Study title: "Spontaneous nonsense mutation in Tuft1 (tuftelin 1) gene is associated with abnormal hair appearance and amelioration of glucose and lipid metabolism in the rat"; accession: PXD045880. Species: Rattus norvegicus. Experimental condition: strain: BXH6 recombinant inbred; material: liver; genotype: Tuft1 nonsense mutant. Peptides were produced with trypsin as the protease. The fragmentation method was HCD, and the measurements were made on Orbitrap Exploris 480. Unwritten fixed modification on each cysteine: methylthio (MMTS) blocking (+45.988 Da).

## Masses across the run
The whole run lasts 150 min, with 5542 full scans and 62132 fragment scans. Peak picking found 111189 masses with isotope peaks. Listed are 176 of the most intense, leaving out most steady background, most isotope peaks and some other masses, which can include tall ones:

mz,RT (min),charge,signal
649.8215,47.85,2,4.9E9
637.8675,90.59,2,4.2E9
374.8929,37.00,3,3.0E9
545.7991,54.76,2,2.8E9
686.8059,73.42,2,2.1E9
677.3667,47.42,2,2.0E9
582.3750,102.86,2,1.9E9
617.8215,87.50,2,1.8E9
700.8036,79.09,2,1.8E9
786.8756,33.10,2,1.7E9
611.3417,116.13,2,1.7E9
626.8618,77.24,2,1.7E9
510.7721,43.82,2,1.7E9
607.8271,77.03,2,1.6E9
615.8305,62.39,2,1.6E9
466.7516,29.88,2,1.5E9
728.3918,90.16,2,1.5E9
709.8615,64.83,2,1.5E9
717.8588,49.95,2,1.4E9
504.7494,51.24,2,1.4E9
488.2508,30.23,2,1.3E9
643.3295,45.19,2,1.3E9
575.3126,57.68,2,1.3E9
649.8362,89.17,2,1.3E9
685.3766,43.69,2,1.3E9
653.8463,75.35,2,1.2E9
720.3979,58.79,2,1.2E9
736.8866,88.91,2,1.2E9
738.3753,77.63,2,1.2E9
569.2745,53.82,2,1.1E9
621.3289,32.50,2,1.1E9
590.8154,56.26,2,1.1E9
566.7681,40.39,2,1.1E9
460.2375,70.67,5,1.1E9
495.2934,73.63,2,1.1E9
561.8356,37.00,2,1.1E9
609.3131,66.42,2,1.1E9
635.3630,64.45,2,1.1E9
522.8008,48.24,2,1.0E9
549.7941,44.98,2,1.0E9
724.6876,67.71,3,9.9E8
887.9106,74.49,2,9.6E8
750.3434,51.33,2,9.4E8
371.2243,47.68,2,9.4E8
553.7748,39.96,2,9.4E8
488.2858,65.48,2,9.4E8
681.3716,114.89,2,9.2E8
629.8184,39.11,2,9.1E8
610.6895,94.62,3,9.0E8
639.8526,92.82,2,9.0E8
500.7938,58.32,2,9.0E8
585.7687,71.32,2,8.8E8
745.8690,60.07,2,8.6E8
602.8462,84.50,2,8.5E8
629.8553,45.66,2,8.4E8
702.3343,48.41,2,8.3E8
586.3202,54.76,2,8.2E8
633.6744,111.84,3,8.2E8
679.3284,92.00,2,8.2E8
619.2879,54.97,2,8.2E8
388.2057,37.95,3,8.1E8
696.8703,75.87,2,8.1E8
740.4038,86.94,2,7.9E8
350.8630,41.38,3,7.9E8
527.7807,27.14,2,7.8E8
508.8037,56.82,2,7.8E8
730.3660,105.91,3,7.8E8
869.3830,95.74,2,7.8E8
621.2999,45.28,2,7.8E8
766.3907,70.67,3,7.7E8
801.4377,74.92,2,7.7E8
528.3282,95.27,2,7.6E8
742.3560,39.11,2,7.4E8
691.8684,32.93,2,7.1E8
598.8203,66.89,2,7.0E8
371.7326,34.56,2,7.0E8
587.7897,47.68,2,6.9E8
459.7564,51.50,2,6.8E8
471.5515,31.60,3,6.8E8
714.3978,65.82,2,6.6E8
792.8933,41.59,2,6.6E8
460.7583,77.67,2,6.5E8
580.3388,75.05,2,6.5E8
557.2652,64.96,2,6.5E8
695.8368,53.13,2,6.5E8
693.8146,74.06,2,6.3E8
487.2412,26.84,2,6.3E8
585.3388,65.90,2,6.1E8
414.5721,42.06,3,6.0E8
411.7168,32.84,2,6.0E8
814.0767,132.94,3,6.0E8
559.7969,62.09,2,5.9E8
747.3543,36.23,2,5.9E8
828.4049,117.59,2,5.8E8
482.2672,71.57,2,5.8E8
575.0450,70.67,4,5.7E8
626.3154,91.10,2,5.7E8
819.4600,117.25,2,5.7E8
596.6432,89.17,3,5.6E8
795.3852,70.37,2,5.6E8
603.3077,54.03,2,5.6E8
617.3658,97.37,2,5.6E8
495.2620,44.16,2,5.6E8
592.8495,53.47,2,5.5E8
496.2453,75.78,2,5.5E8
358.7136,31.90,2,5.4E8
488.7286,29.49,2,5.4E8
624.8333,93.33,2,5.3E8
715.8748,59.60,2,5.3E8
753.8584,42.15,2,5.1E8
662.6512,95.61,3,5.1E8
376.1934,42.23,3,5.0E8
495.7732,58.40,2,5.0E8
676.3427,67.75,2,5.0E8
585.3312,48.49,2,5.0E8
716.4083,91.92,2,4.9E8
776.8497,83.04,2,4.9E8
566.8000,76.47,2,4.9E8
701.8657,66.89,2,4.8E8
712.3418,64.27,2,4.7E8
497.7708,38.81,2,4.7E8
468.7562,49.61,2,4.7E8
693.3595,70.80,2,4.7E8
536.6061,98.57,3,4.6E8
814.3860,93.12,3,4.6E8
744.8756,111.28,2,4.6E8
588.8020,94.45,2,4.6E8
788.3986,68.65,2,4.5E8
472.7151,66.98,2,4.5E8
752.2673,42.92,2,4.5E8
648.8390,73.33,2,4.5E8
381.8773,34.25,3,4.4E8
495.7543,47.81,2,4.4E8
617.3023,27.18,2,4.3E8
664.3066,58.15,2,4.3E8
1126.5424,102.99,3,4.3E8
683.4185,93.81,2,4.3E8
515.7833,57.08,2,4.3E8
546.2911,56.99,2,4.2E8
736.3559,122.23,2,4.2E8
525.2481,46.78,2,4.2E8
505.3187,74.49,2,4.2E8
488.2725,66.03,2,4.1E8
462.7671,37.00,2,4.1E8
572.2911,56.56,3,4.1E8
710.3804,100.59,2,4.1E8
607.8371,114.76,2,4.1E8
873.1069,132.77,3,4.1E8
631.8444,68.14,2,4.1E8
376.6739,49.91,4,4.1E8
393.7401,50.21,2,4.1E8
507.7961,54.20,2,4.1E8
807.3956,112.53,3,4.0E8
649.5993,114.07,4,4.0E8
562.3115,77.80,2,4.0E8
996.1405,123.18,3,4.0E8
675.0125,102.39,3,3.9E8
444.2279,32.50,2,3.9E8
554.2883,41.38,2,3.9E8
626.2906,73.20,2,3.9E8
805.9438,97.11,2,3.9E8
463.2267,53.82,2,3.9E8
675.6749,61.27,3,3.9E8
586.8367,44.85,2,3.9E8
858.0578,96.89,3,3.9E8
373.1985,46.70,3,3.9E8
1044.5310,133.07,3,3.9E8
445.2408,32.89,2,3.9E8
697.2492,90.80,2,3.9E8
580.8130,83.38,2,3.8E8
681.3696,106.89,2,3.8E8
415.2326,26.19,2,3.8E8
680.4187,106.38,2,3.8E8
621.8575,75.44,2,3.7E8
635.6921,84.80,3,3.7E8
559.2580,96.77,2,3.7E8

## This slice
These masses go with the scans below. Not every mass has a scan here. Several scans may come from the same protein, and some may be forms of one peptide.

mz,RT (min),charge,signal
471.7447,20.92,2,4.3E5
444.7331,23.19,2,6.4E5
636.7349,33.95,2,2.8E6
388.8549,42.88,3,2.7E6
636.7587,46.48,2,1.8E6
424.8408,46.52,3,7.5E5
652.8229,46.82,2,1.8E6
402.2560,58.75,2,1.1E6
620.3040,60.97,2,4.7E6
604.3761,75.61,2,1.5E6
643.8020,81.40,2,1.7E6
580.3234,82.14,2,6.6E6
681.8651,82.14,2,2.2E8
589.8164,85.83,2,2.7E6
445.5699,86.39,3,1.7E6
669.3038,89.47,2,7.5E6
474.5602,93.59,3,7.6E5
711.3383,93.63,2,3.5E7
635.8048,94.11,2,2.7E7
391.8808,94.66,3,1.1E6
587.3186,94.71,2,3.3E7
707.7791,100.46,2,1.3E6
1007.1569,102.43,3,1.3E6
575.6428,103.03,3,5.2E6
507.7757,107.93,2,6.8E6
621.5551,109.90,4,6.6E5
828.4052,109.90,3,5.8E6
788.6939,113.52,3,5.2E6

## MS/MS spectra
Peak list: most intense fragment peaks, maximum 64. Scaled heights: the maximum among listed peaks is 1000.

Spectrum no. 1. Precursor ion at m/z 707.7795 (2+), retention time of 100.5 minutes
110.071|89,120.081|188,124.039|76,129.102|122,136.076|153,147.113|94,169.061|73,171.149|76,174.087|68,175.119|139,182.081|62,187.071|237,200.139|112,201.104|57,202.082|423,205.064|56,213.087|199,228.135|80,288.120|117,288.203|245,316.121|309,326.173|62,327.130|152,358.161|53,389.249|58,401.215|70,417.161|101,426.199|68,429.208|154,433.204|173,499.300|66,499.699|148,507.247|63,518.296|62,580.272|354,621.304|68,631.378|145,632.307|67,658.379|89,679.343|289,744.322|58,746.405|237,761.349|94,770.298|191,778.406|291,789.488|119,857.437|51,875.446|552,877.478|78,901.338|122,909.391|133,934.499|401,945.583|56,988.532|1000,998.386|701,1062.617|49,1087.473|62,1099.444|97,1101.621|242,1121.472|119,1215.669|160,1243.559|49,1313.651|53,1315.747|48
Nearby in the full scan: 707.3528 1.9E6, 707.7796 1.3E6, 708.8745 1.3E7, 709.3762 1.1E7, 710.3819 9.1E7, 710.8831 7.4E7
Peptide call: [+42.0106]-SGETPMCSMDLR
Chance of being right: 99%
Marked peaks:
m/z 175.119: y1
m/z 288.203: y2
m/z 621.304: y5
m/z 770.298: y6
m/z 901.338: y7
m/z 998.386: y8
m/z 499.699: y8++
m/z 1099.444: y9
m/z 187.071: b2
m/z 417.161: b4
m/z 169.061: b2-H2O
m/z 288.120: a3

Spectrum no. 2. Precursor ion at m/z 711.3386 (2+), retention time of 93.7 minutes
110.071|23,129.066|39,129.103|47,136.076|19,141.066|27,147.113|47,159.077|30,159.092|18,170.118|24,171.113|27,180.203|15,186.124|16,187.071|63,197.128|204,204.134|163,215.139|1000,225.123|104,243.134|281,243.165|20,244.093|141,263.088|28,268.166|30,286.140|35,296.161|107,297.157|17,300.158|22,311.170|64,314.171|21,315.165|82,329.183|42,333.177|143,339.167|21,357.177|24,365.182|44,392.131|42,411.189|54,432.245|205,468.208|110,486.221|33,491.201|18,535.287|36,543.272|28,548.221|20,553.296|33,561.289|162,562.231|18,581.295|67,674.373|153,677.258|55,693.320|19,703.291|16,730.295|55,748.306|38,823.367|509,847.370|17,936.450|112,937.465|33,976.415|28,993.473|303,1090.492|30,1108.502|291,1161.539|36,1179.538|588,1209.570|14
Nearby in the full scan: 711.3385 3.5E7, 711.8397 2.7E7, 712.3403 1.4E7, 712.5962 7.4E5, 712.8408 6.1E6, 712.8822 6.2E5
Peptide call: EIADGLCLEVEGK
Chance of being right: 99%
Marked peaks:
m/z 147.113: y1
m/z 204.134: y2
m/z 333.177: y3
m/z 432.245: y4
m/z 561.289: y5
m/z 674.373: y6
m/z 823.367: y7
m/z 936.450: y8
m/z 993.473: y9
m/z 1108.502: y10
m/z 1179.538: y11
m/z 243.134: b2
m/z 314.171: b3
m/z 486.221: b5
m/z 748.306: b7
m/z 129.103: y1-H2O
m/z 186.124: y2-H2O
m/z 315.165: y3-H2O
m/z 543.272: y5-H2O
m/z 1090.492: y10-H2O
m/z 225.123: b2-H2O
m/z 296.161: b3-H2O
m/z 411.189: b4-H2O
m/z 468.208: b5-H2O
m/z 581.295: b6-H2O
m/z 730.295: b7-H2O
m/z 215.139: a2
m/z 159.077: int. AD-CO
m/z 171.113: int. GL
m/z 187.071: int. AD
m/z 244.093: int. ADG
m/z 263.088: int. LC
m/z 286.140: int. DGL
m/z 357.177: int. IADG
m/z 392.131: int. CLE
m/z 491.201: int. CLEV

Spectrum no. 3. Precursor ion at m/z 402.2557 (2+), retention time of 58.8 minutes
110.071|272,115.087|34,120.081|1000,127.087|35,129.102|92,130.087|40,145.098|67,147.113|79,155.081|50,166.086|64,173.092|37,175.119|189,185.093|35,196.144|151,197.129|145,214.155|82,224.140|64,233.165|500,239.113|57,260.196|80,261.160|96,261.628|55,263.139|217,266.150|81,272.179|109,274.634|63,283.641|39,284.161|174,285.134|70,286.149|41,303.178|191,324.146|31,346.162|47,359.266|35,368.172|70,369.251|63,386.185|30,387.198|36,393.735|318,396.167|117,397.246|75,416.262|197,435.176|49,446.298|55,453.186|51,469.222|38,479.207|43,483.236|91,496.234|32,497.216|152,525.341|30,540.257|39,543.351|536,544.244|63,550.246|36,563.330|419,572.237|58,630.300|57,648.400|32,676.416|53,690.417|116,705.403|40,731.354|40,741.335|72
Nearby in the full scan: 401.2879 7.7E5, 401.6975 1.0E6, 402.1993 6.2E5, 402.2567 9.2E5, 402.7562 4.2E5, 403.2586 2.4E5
Peptide call: IFPSVIK
Chance of being right: 99%
Marked peaks:
m/z 147.113: y1
m/z 260.196: y2
m/z 359.266: y3
m/z 446.298: y4
m/z 543.351: y5
m/z 272.179: y5++
m/z 690.417: y6
m/z 261.160: b2
m/z 129.102: y1-H2O
m/z 130.087: y1-NH3
m/z 525.341: y5-H2O
m/z 233.165: a2
m/z 185.093: int. PS
m/z 266.150: int. PSV-H2O
m/z 284.161: int. PSV
m/z 397.246: int. PSVI
m/z 120.081: Imm-F

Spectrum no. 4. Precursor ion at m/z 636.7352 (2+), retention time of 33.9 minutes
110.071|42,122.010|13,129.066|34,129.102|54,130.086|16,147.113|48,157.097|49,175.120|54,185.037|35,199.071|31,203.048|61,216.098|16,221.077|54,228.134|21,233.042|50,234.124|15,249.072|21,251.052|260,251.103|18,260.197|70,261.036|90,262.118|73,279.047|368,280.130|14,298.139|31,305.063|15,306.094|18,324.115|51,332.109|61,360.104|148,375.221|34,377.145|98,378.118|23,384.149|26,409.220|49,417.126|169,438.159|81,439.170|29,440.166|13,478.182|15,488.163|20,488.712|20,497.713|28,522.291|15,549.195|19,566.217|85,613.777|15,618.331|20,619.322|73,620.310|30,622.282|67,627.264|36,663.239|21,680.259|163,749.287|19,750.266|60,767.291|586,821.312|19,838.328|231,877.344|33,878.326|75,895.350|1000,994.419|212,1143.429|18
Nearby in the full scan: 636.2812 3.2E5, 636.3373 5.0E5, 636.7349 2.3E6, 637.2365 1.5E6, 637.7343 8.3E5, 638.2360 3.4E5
Peptide call: ECVGASNQNCR
Chance of being right: 99%
Marked peaks:
m/z 175.120: y1
m/z 324.115: y2
m/z 438.159: y3
m/z 566.217: y4
m/z 680.259: y5
m/z 767.291: y6
m/z 384.149: y6++
m/z 838.328: y7
m/z 895.350: y8
m/z 994.419: y9
m/z 497.713: y9++
m/z 279.047: b2
m/z 378.118: b3
m/z 549.195: y4-NH3
m/z 663.239: y5-NH3
m/z 749.287: y6-H2O
m/z 750.266: y6-NH3
m/z 877.344: y8-H2O
m/z 878.326: y8-NH3
m/z 439.170: y8-H2O++
m/z 488.712: y9-H2O++
m/z 261.036: b2-H2O
m/z 360.104: b3-H2O
m/z 417.126: b4-H2O
m/z 488.163: b5-H2O
m/z 251.052: a2
m/z 129.066: int. GA
m/z 129.102: int. VG-CO
m/z 157.097: int. VG
m/z 216.098: int. GAS
m/z 221.077: int. CV-CO
m/z 228.134: int. VGA
m/z 249.072: int. CV
m/z 306.094: int. CVG

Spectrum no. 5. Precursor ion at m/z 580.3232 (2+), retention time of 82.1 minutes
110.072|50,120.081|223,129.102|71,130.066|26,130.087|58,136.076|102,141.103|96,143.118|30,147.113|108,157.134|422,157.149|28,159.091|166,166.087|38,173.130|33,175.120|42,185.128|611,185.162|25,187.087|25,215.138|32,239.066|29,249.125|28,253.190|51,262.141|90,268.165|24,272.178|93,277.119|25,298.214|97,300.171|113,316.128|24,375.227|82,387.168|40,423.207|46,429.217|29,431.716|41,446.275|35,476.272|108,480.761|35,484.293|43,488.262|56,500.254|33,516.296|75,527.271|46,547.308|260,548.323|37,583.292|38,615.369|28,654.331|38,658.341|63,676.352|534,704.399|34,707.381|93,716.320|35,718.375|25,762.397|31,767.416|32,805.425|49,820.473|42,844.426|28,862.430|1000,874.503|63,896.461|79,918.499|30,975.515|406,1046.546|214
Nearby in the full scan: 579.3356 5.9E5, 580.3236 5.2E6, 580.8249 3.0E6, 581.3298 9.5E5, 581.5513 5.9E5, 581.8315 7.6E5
Peptide call: LAIWEATLDK
Chance of being right: 99%
Marked peaks:
m/z 147.113: y1
m/z 262.141: y2
m/z 375.227: y3
m/z 476.272: y4
m/z 547.308: y5
m/z 676.352: y6
m/z 862.430: y7
m/z 431.716: y7++
m/z 975.515: y8
m/z 488.262: y8++
m/z 1046.546: y9
m/z 185.128: b2
m/z 298.214: b3
m/z 484.293: b4
m/z 129.102: y1-H2O
m/z 130.087: y1-NH3
m/z 658.341: y6-H2O
m/z 844.426: y7-H2O
m/z 423.207: y7-NH3++
m/z 767.416: b7-H2O
m/z 157.134: a2
m/z 215.138: int. TL
m/z 272.178: int. IW-CO
m/z 300.171: int. IW
m/z 316.128: int. WE
m/z 387.168: int. WEA
m/z 429.217: int. IWE
m/z 500.254: int. AIWE
m/z 159.091: Imm-W

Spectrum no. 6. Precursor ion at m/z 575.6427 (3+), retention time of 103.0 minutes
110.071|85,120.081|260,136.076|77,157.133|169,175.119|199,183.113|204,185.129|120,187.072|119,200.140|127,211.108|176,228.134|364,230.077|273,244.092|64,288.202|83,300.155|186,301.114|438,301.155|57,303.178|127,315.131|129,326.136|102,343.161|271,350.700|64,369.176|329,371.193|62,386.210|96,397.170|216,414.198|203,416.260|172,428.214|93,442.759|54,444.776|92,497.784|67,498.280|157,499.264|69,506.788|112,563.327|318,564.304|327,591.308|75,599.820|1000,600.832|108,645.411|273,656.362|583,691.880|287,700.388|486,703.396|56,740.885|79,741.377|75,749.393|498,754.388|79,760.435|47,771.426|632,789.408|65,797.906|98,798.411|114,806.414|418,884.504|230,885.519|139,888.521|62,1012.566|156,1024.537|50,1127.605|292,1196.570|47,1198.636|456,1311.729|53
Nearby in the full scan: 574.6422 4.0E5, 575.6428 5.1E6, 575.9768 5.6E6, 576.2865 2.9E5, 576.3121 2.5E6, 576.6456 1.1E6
Peptide call: INDAIADQLAHFLQR
Chance of being right: 99%
Marked peaks:
m/z 175.119: y1
m/z 303.178: y2
m/z 416.260: y3
m/z 563.327: y4
m/z 700.388: y5
m/z 350.700: y5++
m/z 771.426: y6
m/z 884.504: y7
m/z 442.759: y7++
m/z 1012.566: y8
m/z 506.788: y8++
m/z 1127.605: y9
m/z 564.304: y9++
m/z 1198.636: y10
m/z 599.820: y10++
m/z 1311.729: y11
m/z 656.362: y11++
m/z 691.880: y12++
m/z 749.393: y13++
m/z 806.414: y14++
m/z 228.134: b2
m/z 343.161: b3
m/z 414.198: b4
m/z 498.280: y8-NH3++
m/z 591.308: y10-NH3++
m/z 740.885: y13-NH3++
m/z 797.906: y14-NH3++
m/z 211.108: b2-NH3
m/z 326.136: b3-NH3
m/z 397.170: b4-NH3
m/z 200.140: a2
m/z 157.133: int. AI-CO
m/z 185.129: int. AI
m/z 187.072: int. DA
m/z 230.077: int. ND
m/z 244.092: int. DQ
m/z 300.155: int. DAI
m/z 301.114: int. NDA
m/z 315.131: int. ADQ
m/z 371.193: int. DAIA
m/z 428.214: int. IADQ
m/z 110.071: Imm-H
m/z 120.081: Imm-F
m/z 798.411: y14-NH3++ iso1

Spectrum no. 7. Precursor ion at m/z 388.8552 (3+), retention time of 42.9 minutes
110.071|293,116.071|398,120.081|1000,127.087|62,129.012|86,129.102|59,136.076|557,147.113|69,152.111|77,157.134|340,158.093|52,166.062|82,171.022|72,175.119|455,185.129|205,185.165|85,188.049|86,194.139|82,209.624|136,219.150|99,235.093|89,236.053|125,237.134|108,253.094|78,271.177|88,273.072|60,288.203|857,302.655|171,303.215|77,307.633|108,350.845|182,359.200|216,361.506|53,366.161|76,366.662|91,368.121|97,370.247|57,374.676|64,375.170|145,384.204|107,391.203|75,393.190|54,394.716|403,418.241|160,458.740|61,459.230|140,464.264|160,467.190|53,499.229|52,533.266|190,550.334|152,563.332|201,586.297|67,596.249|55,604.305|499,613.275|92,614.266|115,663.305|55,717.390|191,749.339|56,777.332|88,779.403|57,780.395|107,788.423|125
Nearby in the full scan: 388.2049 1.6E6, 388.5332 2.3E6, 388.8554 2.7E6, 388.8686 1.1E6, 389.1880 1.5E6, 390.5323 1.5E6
Peptide call: NCLALADDRK
Chance of being right: 99%
Marked peaks:
m/z 147.113: y1
m/z 303.215: y2
m/z 152.111: y2++
m/z 418.241: y3
m/z 209.624: y3++
m/z 533.266: y4
m/z 604.305: y5
m/z 302.655: y5++
m/z 717.390: y6
m/z 359.200: y6++
m/z 788.423: y7
m/z 394.716: y7++
m/z 129.102: y1-H2O
m/z 586.297: y5-H2O
m/z 236.053: a2

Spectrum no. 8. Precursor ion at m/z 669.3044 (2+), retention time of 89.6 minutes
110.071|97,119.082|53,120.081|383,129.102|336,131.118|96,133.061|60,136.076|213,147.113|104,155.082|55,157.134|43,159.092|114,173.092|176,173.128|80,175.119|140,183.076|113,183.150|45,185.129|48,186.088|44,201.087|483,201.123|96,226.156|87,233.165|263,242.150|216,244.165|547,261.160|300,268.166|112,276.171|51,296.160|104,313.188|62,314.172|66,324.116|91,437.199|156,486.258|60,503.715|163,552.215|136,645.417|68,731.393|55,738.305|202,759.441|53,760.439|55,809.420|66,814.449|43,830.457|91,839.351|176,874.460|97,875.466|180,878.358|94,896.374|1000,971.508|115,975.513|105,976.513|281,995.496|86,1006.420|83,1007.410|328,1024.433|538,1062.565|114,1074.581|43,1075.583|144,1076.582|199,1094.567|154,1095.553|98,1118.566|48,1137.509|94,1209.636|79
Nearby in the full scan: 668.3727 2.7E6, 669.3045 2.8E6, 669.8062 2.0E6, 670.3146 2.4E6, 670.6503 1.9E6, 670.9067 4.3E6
Peptide call: EAIQGTWDLCR
Chance of being right: 99%
Marked peaks:
m/z 175.119: y1
m/z 324.116: y2
m/z 437.199: y3
m/z 738.305: y5
m/z 839.351: y6
m/z 896.374: y7
m/z 1024.433: y8
m/z 1137.509: y9
m/z 201.087: b2
m/z 314.172: b3
m/z 878.358: y7-H2O
m/z 1006.420: y8-H2O
m/z 1007.410: y8-NH3
m/z 503.715: y8-H2O++
m/z 183.076: b2-H2O
m/z 296.160: b3-H2O
m/z 173.092: a2
m/z 157.134: int. AI-CO
m/z 185.129: int. AI
m/z 186.088: int. QG
m/z 242.150: int. IQ
m/z 313.188: int. AIQ
m/z 159.092: Imm-W

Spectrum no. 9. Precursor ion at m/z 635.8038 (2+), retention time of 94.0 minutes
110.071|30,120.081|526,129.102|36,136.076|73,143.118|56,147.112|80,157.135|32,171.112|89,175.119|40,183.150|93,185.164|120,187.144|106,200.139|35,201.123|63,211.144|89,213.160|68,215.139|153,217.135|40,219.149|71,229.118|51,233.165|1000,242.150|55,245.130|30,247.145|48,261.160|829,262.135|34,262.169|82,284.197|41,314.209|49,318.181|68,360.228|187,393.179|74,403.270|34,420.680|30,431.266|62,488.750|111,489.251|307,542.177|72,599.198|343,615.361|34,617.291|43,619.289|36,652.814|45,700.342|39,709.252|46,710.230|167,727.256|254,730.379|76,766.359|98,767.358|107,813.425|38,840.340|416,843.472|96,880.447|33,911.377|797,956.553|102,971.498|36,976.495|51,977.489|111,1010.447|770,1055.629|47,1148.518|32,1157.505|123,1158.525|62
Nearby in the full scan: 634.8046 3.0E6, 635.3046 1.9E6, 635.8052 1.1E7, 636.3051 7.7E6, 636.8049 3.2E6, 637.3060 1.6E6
Peptide call: LFVALQGCMDK
Chance of being right: 99%
Marked peaks:
m/z 147.112: y1
m/z 393.179: y3
m/z 542.177: y4
m/z 599.198: y5
m/z 727.256: y6
m/z 840.340: y7
m/z 911.377: y8
m/z 1010.447: y9
m/z 1157.505: y10
m/z 261.160: b2
m/z 360.228: b3
m/z 431.266: b4
m/z 129.102: y1-H2O
m/z 709.252: y6-H2O
m/z 710.230: y6-NH3
m/z 233.165: a2
m/z 403.270: a4
m/z 143.118: int. VA-CO
m/z 171.112: int. VA
m/z 219.149: int. FV-CO
m/z 242.150: int. LQ
m/z 247.145: int. FV
m/z 284.197: int. VAL
m/z 318.181: int. FVA
m/z 120.081: Imm-F

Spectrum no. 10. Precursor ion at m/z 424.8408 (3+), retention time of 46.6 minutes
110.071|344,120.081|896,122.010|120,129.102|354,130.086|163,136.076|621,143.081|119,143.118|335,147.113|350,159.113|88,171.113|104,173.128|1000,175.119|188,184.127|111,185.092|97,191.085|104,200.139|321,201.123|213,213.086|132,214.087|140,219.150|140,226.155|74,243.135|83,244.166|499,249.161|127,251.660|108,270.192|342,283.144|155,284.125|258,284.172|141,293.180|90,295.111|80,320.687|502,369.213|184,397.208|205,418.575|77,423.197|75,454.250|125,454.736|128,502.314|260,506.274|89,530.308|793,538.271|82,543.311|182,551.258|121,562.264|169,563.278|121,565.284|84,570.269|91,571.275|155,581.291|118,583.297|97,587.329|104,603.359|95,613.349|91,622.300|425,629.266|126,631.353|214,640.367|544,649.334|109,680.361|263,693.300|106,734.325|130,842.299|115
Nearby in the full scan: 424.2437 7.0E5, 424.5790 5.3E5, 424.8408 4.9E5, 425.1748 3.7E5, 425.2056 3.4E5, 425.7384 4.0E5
Peptide call: SLETCMYDHK
Chance of being right: 99%
Marked peaks:
m/z 147.113: y1
m/z 284.172: y2
m/z 562.264: y4
m/z 693.300: y5
m/z 842.299: y6
m/z 201.123: b2
m/z 129.102: y1-H2O
m/z 130.086: y1-NH3
m/z 173.128: a2
m/z 110.071: Imm-H
m/z 136.076: Imm-Y

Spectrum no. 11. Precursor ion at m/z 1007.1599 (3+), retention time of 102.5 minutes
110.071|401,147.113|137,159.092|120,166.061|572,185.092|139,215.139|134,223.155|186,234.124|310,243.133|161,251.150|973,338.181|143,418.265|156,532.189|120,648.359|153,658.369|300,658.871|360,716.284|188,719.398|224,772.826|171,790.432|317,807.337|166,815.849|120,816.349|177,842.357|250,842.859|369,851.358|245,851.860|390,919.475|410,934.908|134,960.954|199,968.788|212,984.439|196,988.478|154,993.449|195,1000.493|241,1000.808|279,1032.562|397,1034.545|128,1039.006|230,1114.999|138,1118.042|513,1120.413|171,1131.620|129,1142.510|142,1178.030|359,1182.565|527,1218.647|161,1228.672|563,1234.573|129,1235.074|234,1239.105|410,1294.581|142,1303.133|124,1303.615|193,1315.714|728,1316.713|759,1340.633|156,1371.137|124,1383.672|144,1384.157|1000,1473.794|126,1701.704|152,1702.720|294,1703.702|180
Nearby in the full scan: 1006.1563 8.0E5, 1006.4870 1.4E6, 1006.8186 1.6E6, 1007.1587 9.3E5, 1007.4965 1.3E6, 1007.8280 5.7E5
Peptide call: ELATQLEGTGVTCYAAHPGPVNSELFLR
Chance of being right: 90%
Marked peaks:
m/z 1131.620: y10
m/z 1228.672: y11
m/z 960.954: y17++
m/z 1039.006: y19++
m/z 1118.042: y21++
m/z 1182.565: y22++
m/z 1239.105: y23++
m/z 1303.133: y24++
m/z 243.133: b2
m/z 1000.493: b10
m/z 215.139: a2
m/z 110.071: Imm-H

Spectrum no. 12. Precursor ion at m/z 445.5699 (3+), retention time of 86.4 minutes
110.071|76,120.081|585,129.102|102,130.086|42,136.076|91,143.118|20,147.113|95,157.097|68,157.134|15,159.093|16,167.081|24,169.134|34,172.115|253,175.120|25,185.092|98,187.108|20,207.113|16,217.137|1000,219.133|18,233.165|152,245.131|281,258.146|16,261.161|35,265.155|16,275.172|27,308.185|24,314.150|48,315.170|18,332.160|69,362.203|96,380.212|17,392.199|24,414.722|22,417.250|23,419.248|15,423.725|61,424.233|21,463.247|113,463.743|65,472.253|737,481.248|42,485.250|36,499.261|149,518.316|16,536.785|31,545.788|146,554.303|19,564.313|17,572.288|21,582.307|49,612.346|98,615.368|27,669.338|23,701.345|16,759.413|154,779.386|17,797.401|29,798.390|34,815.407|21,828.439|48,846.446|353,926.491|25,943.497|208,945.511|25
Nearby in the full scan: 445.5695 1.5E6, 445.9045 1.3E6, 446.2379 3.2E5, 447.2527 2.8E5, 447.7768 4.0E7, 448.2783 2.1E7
Peptide call: MLFPEKLDVDK
Chance of being right: 70%
Marked peaks:
m/z 147.113: y1
m/z 846.446: y7
m/z 423.725: y7++
m/z 943.497: y8
m/z 472.253: y8++
m/z 315.170: y8+++
m/z 545.788: y9++
m/z 245.131: b2
m/z 392.199: b3
m/z 129.102: y1-H2O
m/z 130.086: y1-NH3
m/z 572.288: y5-NH3
m/z 828.439: y7-H2O
m/z 414.722: y7-H2O++
m/z 926.491: y8-NH3
m/z 463.247: y8-H2O++
m/z 463.743: y8-NH3++
m/z 536.785: y9-H2O++
m/z 217.137: a2
m/z 120.081: Imm-F

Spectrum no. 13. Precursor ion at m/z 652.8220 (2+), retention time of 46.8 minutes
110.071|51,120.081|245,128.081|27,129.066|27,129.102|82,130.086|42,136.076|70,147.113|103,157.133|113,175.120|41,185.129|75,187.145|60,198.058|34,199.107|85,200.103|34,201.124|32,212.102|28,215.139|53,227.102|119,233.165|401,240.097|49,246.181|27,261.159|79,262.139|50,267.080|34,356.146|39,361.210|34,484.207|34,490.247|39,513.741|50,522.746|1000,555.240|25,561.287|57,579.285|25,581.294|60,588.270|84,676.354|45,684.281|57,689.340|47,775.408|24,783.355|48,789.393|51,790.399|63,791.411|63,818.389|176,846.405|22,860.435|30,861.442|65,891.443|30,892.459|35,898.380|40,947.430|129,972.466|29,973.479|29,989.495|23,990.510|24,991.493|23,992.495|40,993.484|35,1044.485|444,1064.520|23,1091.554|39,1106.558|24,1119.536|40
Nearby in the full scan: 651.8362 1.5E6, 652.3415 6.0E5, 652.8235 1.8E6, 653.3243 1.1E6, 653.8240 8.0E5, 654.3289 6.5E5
Peptide call: FLPEEQAEVDK
Chance of being right: 99%
Marked peaks:
m/z 147.113: y1
m/z 262.139: y2
m/z 361.210: y3
m/z 490.247: y4
m/z 561.287: y5
m/z 689.340: y6
m/z 818.389: y7
m/z 947.430: y8
m/z 1044.485: y9
m/z 522.746: y9++
m/z 579.285: y10++
m/z 261.159: b2
m/z 129.102: y1-H2O
m/z 130.086: y1-NH3
m/z 513.741: y9-H2O++
m/z 233.165: a2
m/z 199.107: int. PE-CO
m/z 200.103: int. QA
m/z 227.102: int. PE
m/z 356.146: int. PEE
m/z 555.240: int. PEEQA
m/z 684.281: int. PEEQAE
m/z 120.081: Imm-F

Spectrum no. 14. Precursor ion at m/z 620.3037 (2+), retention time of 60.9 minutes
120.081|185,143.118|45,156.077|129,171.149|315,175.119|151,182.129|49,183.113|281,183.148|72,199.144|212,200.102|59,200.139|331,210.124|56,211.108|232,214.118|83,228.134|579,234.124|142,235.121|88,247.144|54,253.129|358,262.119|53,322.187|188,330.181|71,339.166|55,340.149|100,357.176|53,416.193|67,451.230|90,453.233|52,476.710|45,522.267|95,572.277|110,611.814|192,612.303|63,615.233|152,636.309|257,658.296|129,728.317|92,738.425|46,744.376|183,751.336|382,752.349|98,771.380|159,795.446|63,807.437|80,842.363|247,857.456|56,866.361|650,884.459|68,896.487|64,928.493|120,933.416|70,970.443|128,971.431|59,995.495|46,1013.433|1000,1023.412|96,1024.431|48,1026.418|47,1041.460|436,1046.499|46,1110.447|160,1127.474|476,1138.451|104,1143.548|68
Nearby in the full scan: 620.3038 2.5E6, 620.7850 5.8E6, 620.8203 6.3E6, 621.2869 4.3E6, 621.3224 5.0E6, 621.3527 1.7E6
Peptide call: VVAQNICQYR
Chance of being right: 99%
Marked peaks:
m/z 175.119: y1
m/z 615.233: y4
m/z 728.317: y5
m/z 842.363: y6
m/z 1041.460: y8
m/z 199.144: b2
m/z 1024.431: y8-NH3
m/z 171.149: a2

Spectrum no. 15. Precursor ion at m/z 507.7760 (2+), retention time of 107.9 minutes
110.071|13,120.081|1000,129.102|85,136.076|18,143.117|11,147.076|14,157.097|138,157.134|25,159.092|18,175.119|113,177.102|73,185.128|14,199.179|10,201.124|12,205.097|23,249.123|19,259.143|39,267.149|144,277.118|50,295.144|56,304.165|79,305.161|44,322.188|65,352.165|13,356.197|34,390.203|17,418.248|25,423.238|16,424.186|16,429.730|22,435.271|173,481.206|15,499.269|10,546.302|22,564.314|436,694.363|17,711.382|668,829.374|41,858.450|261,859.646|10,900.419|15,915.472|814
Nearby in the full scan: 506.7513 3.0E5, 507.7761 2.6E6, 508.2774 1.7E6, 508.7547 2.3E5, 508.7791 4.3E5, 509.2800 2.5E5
Peptide call: VGFFELFR
Chance of being right: 99%
Marked peaks:
m/z 175.119: y1
m/z 322.188: y2
m/z 435.271: y3
m/z 564.314: y4
m/z 711.382: y5
m/z 356.197: y5++
m/z 858.450: y6
m/z 429.730: y6++
m/z 915.472: y7
m/z 157.097: b2
m/z 304.165: b3
m/z 305.161: y2-NH3
m/z 418.248: y3-NH3
m/z 546.302: y4-H2O
m/z 129.102: a2
m/z 177.102: int. GF-CO
m/z 205.097: int. GF
m/z 249.123: int. FE-CO
m/z 267.149: int. FF-CO
m/z 277.118: int. FE
m/z 295.144: int. FF
m/z 352.165: int. GFF
m/z 390.203: int. FEL
m/z 424.186: int. FFE
m/z 481.206: int. GFFE
m/z 120.081: Imm-F

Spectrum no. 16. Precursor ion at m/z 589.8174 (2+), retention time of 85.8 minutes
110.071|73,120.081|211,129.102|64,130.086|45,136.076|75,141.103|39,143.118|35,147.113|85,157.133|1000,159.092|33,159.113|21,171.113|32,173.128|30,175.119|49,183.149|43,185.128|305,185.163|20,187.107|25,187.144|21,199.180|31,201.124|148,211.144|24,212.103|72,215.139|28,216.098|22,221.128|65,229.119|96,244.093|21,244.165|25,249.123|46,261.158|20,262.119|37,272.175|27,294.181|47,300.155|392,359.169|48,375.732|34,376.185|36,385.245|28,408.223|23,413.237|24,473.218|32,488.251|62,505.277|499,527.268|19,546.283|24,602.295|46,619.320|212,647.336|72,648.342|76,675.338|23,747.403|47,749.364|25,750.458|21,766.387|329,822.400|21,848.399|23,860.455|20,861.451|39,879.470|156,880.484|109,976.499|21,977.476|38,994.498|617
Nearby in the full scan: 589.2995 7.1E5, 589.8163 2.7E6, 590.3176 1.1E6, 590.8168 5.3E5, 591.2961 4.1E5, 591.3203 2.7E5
Peptide call: AIDLFNPNFK
Chance of being right: 99%
Marked peaks:
m/z 147.113: y1
m/z 294.181: y2
m/z 408.223: y3
m/z 505.277: y4
m/z 619.320: y5
m/z 766.387: y6
m/z 879.470: y7
m/z 994.498: y8
m/z 185.128: b2
m/z 300.155: b3
m/z 413.237: b4
m/z 129.102: y1-H2O
m/z 130.086: y1-NH3
m/z 488.251: y4-NH3
m/z 602.295: y5-NH3
m/z 749.364: y6-NH3
m/z 977.476: y8-NH3
m/z 157.133: a2
m/z 385.245: a4
m/z 201.124: int. ID-CO
m/z 212.103: int. NP
m/z 229.119: int. ID
m/z 261.158: int. LF
m/z 262.119: int. FN
m/z 359.169: int. FNP
m/z 376.185: int. DLF
m/z 120.081: Imm-F

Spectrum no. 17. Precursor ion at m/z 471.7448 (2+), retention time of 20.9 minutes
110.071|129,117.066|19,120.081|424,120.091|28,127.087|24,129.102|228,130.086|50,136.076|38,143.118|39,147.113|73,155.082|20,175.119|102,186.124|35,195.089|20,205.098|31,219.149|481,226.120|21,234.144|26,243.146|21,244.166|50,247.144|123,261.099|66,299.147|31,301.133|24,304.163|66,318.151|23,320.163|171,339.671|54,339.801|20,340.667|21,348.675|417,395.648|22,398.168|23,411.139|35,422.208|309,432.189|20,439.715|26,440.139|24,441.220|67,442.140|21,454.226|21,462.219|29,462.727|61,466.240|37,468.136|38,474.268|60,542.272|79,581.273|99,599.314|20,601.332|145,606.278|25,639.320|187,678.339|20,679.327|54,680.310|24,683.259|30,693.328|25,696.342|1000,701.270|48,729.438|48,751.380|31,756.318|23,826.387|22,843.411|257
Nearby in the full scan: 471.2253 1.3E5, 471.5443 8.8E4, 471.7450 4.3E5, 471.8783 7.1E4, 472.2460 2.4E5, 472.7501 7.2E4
Peptide call: VFGPTHER
Chance of being right: 99%
Marked peaks:
m/z 175.119: y1
m/z 441.220: y3
m/z 542.272: y4
m/z 696.342: y6
m/z 348.675: y6++
m/z 843.411: y7
m/z 422.208: y7++
m/z 247.144: b2
m/z 304.163: b3
m/z 639.320: b6
m/z 320.163: b6++
m/z 339.671: y6-H2O++
m/z 826.387: y7-NH3
m/z 219.149: a2
m/z 127.087: int. GP-CO
m/z 155.082: int. GP
m/z 205.098: int. FG
m/z 110.071: Imm-H
m/z 120.081: Imm-F

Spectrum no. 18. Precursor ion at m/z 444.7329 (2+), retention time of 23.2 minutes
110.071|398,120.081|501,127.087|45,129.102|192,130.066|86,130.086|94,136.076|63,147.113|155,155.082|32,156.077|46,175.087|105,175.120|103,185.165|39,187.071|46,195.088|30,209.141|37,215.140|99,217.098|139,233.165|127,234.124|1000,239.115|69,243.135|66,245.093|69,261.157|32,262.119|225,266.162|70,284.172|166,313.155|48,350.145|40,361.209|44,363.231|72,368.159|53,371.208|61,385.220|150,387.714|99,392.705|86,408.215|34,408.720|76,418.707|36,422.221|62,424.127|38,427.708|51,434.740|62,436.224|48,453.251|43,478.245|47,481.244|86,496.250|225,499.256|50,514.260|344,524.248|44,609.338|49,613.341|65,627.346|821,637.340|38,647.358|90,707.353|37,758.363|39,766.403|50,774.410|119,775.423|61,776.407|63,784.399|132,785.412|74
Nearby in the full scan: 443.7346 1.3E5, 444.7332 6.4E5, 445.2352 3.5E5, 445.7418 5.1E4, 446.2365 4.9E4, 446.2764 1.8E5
Peptide call: NFIETHK
Chance of being right: 99%
Marked peaks:
m/z 147.113: y1
m/z 284.172: y2
m/z 385.220: y3
m/z 514.260: y4
m/z 627.346: y5
m/z 774.410: y6
m/z 387.714: y6++
m/z 262.119: b2
m/z 129.102: y1-H2O
m/z 130.086: y1-NH3
m/z 266.162: y2-H2O
m/z 496.250: y4-H2O
m/z 609.338: y5-H2O
m/z 245.093: b2-NH3
m/z 234.124: a2
m/z 436.224: precursor-NH3++
m/z 215.140: int. IE-CO
m/z 239.115: int. TH
m/z 243.135: int. IE
m/z 350.145: int. ETH-H2O
m/z 368.159: int. ETH
m/z 481.244: int. IETH
m/z 110.071: Imm-H
m/z 120.081: Imm-F

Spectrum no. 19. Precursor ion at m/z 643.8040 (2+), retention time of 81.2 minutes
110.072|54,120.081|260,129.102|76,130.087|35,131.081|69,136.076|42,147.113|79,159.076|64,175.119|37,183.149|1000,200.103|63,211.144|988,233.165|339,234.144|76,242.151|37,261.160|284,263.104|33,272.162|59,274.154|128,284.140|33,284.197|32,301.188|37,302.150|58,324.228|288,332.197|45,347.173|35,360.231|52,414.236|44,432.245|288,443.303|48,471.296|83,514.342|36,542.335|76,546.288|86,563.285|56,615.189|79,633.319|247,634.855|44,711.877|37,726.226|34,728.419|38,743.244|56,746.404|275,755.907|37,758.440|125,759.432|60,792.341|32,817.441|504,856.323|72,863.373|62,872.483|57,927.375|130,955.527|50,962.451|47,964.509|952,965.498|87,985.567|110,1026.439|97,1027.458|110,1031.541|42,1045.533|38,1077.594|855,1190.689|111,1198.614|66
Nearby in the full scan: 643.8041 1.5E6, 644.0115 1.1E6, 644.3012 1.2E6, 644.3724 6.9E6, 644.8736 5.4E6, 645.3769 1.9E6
Compared with scan 9, the neutral mass is about 16.00 Da heavier. Shared peaks include scan 9's b2, b3 and y1. Shifted by that mass: that scan's y5 to 615.189, y6 to 743.244, y7 to 856.323, y8 to 927.375, y9 to 1026.439.
Peptide call: LFVALQGCM[+15.9949]DK
Chance of being right: 99%
Marked peaks:
m/z 147.113: y1
m/z 615.189: y5
m/z 743.244: y6
m/z 856.323: y7
m/z 927.375: y8
m/z 1026.439: y9
m/z 261.160: b2
m/z 360.231: b3
m/z 129.102: y1-H2O
m/z 130.087: y1-NH3
m/z 726.226: y6-NH3
m/z 792.341: y7-CH4SO
m/z 863.373: y8-CH4SO
m/z 233.165: a2
m/z 120.081: Imm-F

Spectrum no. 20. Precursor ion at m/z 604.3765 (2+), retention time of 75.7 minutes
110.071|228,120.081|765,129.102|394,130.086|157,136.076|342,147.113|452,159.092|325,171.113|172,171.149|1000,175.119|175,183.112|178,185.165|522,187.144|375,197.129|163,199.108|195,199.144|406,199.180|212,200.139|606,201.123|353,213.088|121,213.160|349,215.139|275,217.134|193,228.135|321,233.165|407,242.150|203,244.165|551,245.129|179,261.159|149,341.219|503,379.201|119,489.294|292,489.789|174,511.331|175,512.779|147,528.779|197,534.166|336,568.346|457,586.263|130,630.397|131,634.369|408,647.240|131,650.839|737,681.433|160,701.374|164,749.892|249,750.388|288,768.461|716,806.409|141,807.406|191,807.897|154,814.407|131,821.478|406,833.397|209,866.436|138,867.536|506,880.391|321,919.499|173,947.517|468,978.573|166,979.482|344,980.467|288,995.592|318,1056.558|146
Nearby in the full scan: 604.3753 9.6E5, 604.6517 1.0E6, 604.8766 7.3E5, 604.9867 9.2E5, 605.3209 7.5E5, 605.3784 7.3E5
Peptide call: VLQVSIGPGLPK
Chance of being right: 99%
Marked peaks:
m/z 147.113: y1
m/z 244.165: y2
m/z 511.331: y5
m/z 568.346: y6
m/z 681.433: y7
m/z 768.461: y8
m/z 867.536: y9
m/z 995.592: y10
m/z 213.160: b2
m/z 341.219: b3
m/z 129.102: y1-H2O
m/z 130.086: y1-NH3
m/z 978.573: y10-NH3
m/z 489.294: y10-H2O++
m/z 489.789: y10-NH3++
m/z 185.165: a2

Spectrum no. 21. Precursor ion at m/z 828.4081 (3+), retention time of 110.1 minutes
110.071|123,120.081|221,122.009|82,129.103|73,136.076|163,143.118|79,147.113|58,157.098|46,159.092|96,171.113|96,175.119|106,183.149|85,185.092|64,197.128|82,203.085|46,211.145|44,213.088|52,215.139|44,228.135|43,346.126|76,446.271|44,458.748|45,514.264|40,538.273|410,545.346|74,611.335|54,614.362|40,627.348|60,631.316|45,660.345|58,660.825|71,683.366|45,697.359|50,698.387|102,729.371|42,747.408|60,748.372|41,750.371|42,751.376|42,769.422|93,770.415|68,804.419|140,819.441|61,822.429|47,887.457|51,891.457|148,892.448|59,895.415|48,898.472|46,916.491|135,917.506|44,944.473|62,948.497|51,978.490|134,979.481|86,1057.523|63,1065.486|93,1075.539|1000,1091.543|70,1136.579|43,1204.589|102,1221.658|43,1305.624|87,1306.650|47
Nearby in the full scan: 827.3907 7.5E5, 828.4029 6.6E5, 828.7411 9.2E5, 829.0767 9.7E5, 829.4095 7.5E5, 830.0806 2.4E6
Peptide call: VASGQALAAFCLTEPSSGSDVASIR
Chance of being right: 99%
Marked peaks:
m/z 175.119: y1
m/z 446.271: y4
m/z 545.346: y5
m/z 747.408: y7
m/z 804.419: y8
m/z 891.457: y9
m/z 978.490: y10
m/z 1075.539: y11
m/z 538.273: y11++
m/z 1204.589: y12
m/z 1305.624: y13
m/z 171.113: b2
m/z 514.264: b6
m/z 627.348: b7
m/z 698.387: b8
m/z 769.422: b9
m/z 916.491: b10
m/z 1065.486: b11
m/z 1057.523: y11-H2O
m/z 898.472: b10-H2O
m/z 143.118: a2
m/z 157.098: int. PS-CO
m/z 185.092: int. PS
m/z 197.128: int. LT-H2O
m/z 215.139: int. LT
m/z 120.081: Imm-F

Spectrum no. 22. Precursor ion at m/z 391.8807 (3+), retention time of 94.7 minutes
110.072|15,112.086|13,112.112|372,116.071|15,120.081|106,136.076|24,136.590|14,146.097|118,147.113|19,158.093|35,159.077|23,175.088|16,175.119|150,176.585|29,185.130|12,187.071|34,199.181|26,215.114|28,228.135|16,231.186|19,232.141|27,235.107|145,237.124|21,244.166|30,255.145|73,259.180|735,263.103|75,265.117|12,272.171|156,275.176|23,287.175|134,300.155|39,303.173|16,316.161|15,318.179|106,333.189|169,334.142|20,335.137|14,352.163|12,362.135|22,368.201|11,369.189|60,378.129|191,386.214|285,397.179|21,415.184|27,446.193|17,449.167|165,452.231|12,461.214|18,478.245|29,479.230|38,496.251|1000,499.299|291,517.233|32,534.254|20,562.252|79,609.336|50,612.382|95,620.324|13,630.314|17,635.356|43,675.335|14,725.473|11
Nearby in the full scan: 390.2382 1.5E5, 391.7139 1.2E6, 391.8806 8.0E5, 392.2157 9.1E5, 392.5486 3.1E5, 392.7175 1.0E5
Peptide call: DFDALLINPR
Chance of being right: 99%
Marked peaks:
m/z 175.119: y1
m/z 272.171: y2
m/z 136.590: y2++
m/z 386.214: y3
m/z 499.299: y4
m/z 612.382: y5
m/z 725.473: y6
m/z 263.103: b2
m/z 378.129: b3
m/z 449.167: b4
m/z 562.252: b5
m/z 675.335: b6
m/z 158.093: y1-NH3
m/z 255.145: y2-NH3
m/z 368.201: y3-H2O
m/z 369.189: y3-NH3
m/z 235.107: a2
m/z 534.254: a5
m/z 300.155: int. DAL
m/z 334.142: int. FDA
m/z 112.086: Imm-R-NH3
m/z 120.081: Imm-F

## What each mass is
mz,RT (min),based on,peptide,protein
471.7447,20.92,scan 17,VFGPTHER,Dpagt1
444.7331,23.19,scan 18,NFIETHK,Ubr1
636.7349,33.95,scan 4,ECVGASNQNCR,Slc33a1
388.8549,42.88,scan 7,NCLALADDRK,Macroh2a1
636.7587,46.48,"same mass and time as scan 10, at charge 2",SLETCMYDHK,Dync1h1
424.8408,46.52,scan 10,SLETCMYDHK,Dync1h1
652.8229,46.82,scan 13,FLPEEQAEVDK,Meak7
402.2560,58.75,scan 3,IFPSVIK,Ubr1
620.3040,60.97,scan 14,VVAQNICQYR,Ccar2
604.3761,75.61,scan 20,VLQVSIGPGLPK,Myo1e
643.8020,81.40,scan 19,LFVALQGCM[+15.9949]DK,Acadvl
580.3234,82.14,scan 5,LAIWEATLDK,Rmnd1
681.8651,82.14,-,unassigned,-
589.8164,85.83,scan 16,AIDLFNPNFK,Mrps23
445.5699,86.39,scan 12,MLFPEKLDVDK (uncertain),"a variant or close relative of Myo1e, if the peptide is right"
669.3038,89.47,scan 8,EAIQGTWDLCR,Saa4
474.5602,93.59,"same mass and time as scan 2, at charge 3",EIADGLCLEVEGK,Tpt1
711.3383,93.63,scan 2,EIADGLCLEVEGK,Tpt1
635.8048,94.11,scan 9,LFVALQGCMDK,Acadvl
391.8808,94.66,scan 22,DFDALLINPR,Gda
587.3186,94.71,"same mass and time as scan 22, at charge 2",DFDALLINPR,Gda
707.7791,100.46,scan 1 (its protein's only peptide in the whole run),[+42.0106]-SGETPMCSMDLR,Aqp8 (rests on one peptide)
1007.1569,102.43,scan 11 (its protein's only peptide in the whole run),ELATQLEGTGVTCYAAHPGPVNSELFLR,Dhrs13 (rests on one peptide)
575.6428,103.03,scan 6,INDAIADQLAHFLQR,Abcb11
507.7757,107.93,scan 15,VGFFELFR,Abcb11
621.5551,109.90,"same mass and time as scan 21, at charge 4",VASGQALAAFCLTEPSSGSDVASIR,Acadvl
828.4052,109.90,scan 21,VASGQALAAFCLTEPSSGSDVASIR,Acadvl
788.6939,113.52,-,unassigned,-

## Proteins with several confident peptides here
- Scans 3 and 18: 2 peptides of E3 ubiquitin-protein ligase (Ubr1, D5MTG9). These scans cover residues 193-199 and 1046-1052 of its 1757 residues.
- Scans 6 and 15: 2 peptides of Bile salt export pump (Abcb11, O70127). These scans cover residues 45-52 and 209-223 of its 1321 residues.
- Scans 9, 19 and 21: 2 peptides of Very long-chain specific acyl-CoA dehydrogenase, mitochondrial (Acadvl, P45953). These scans cover residues 205-229 and 470-480 of its 655 residues.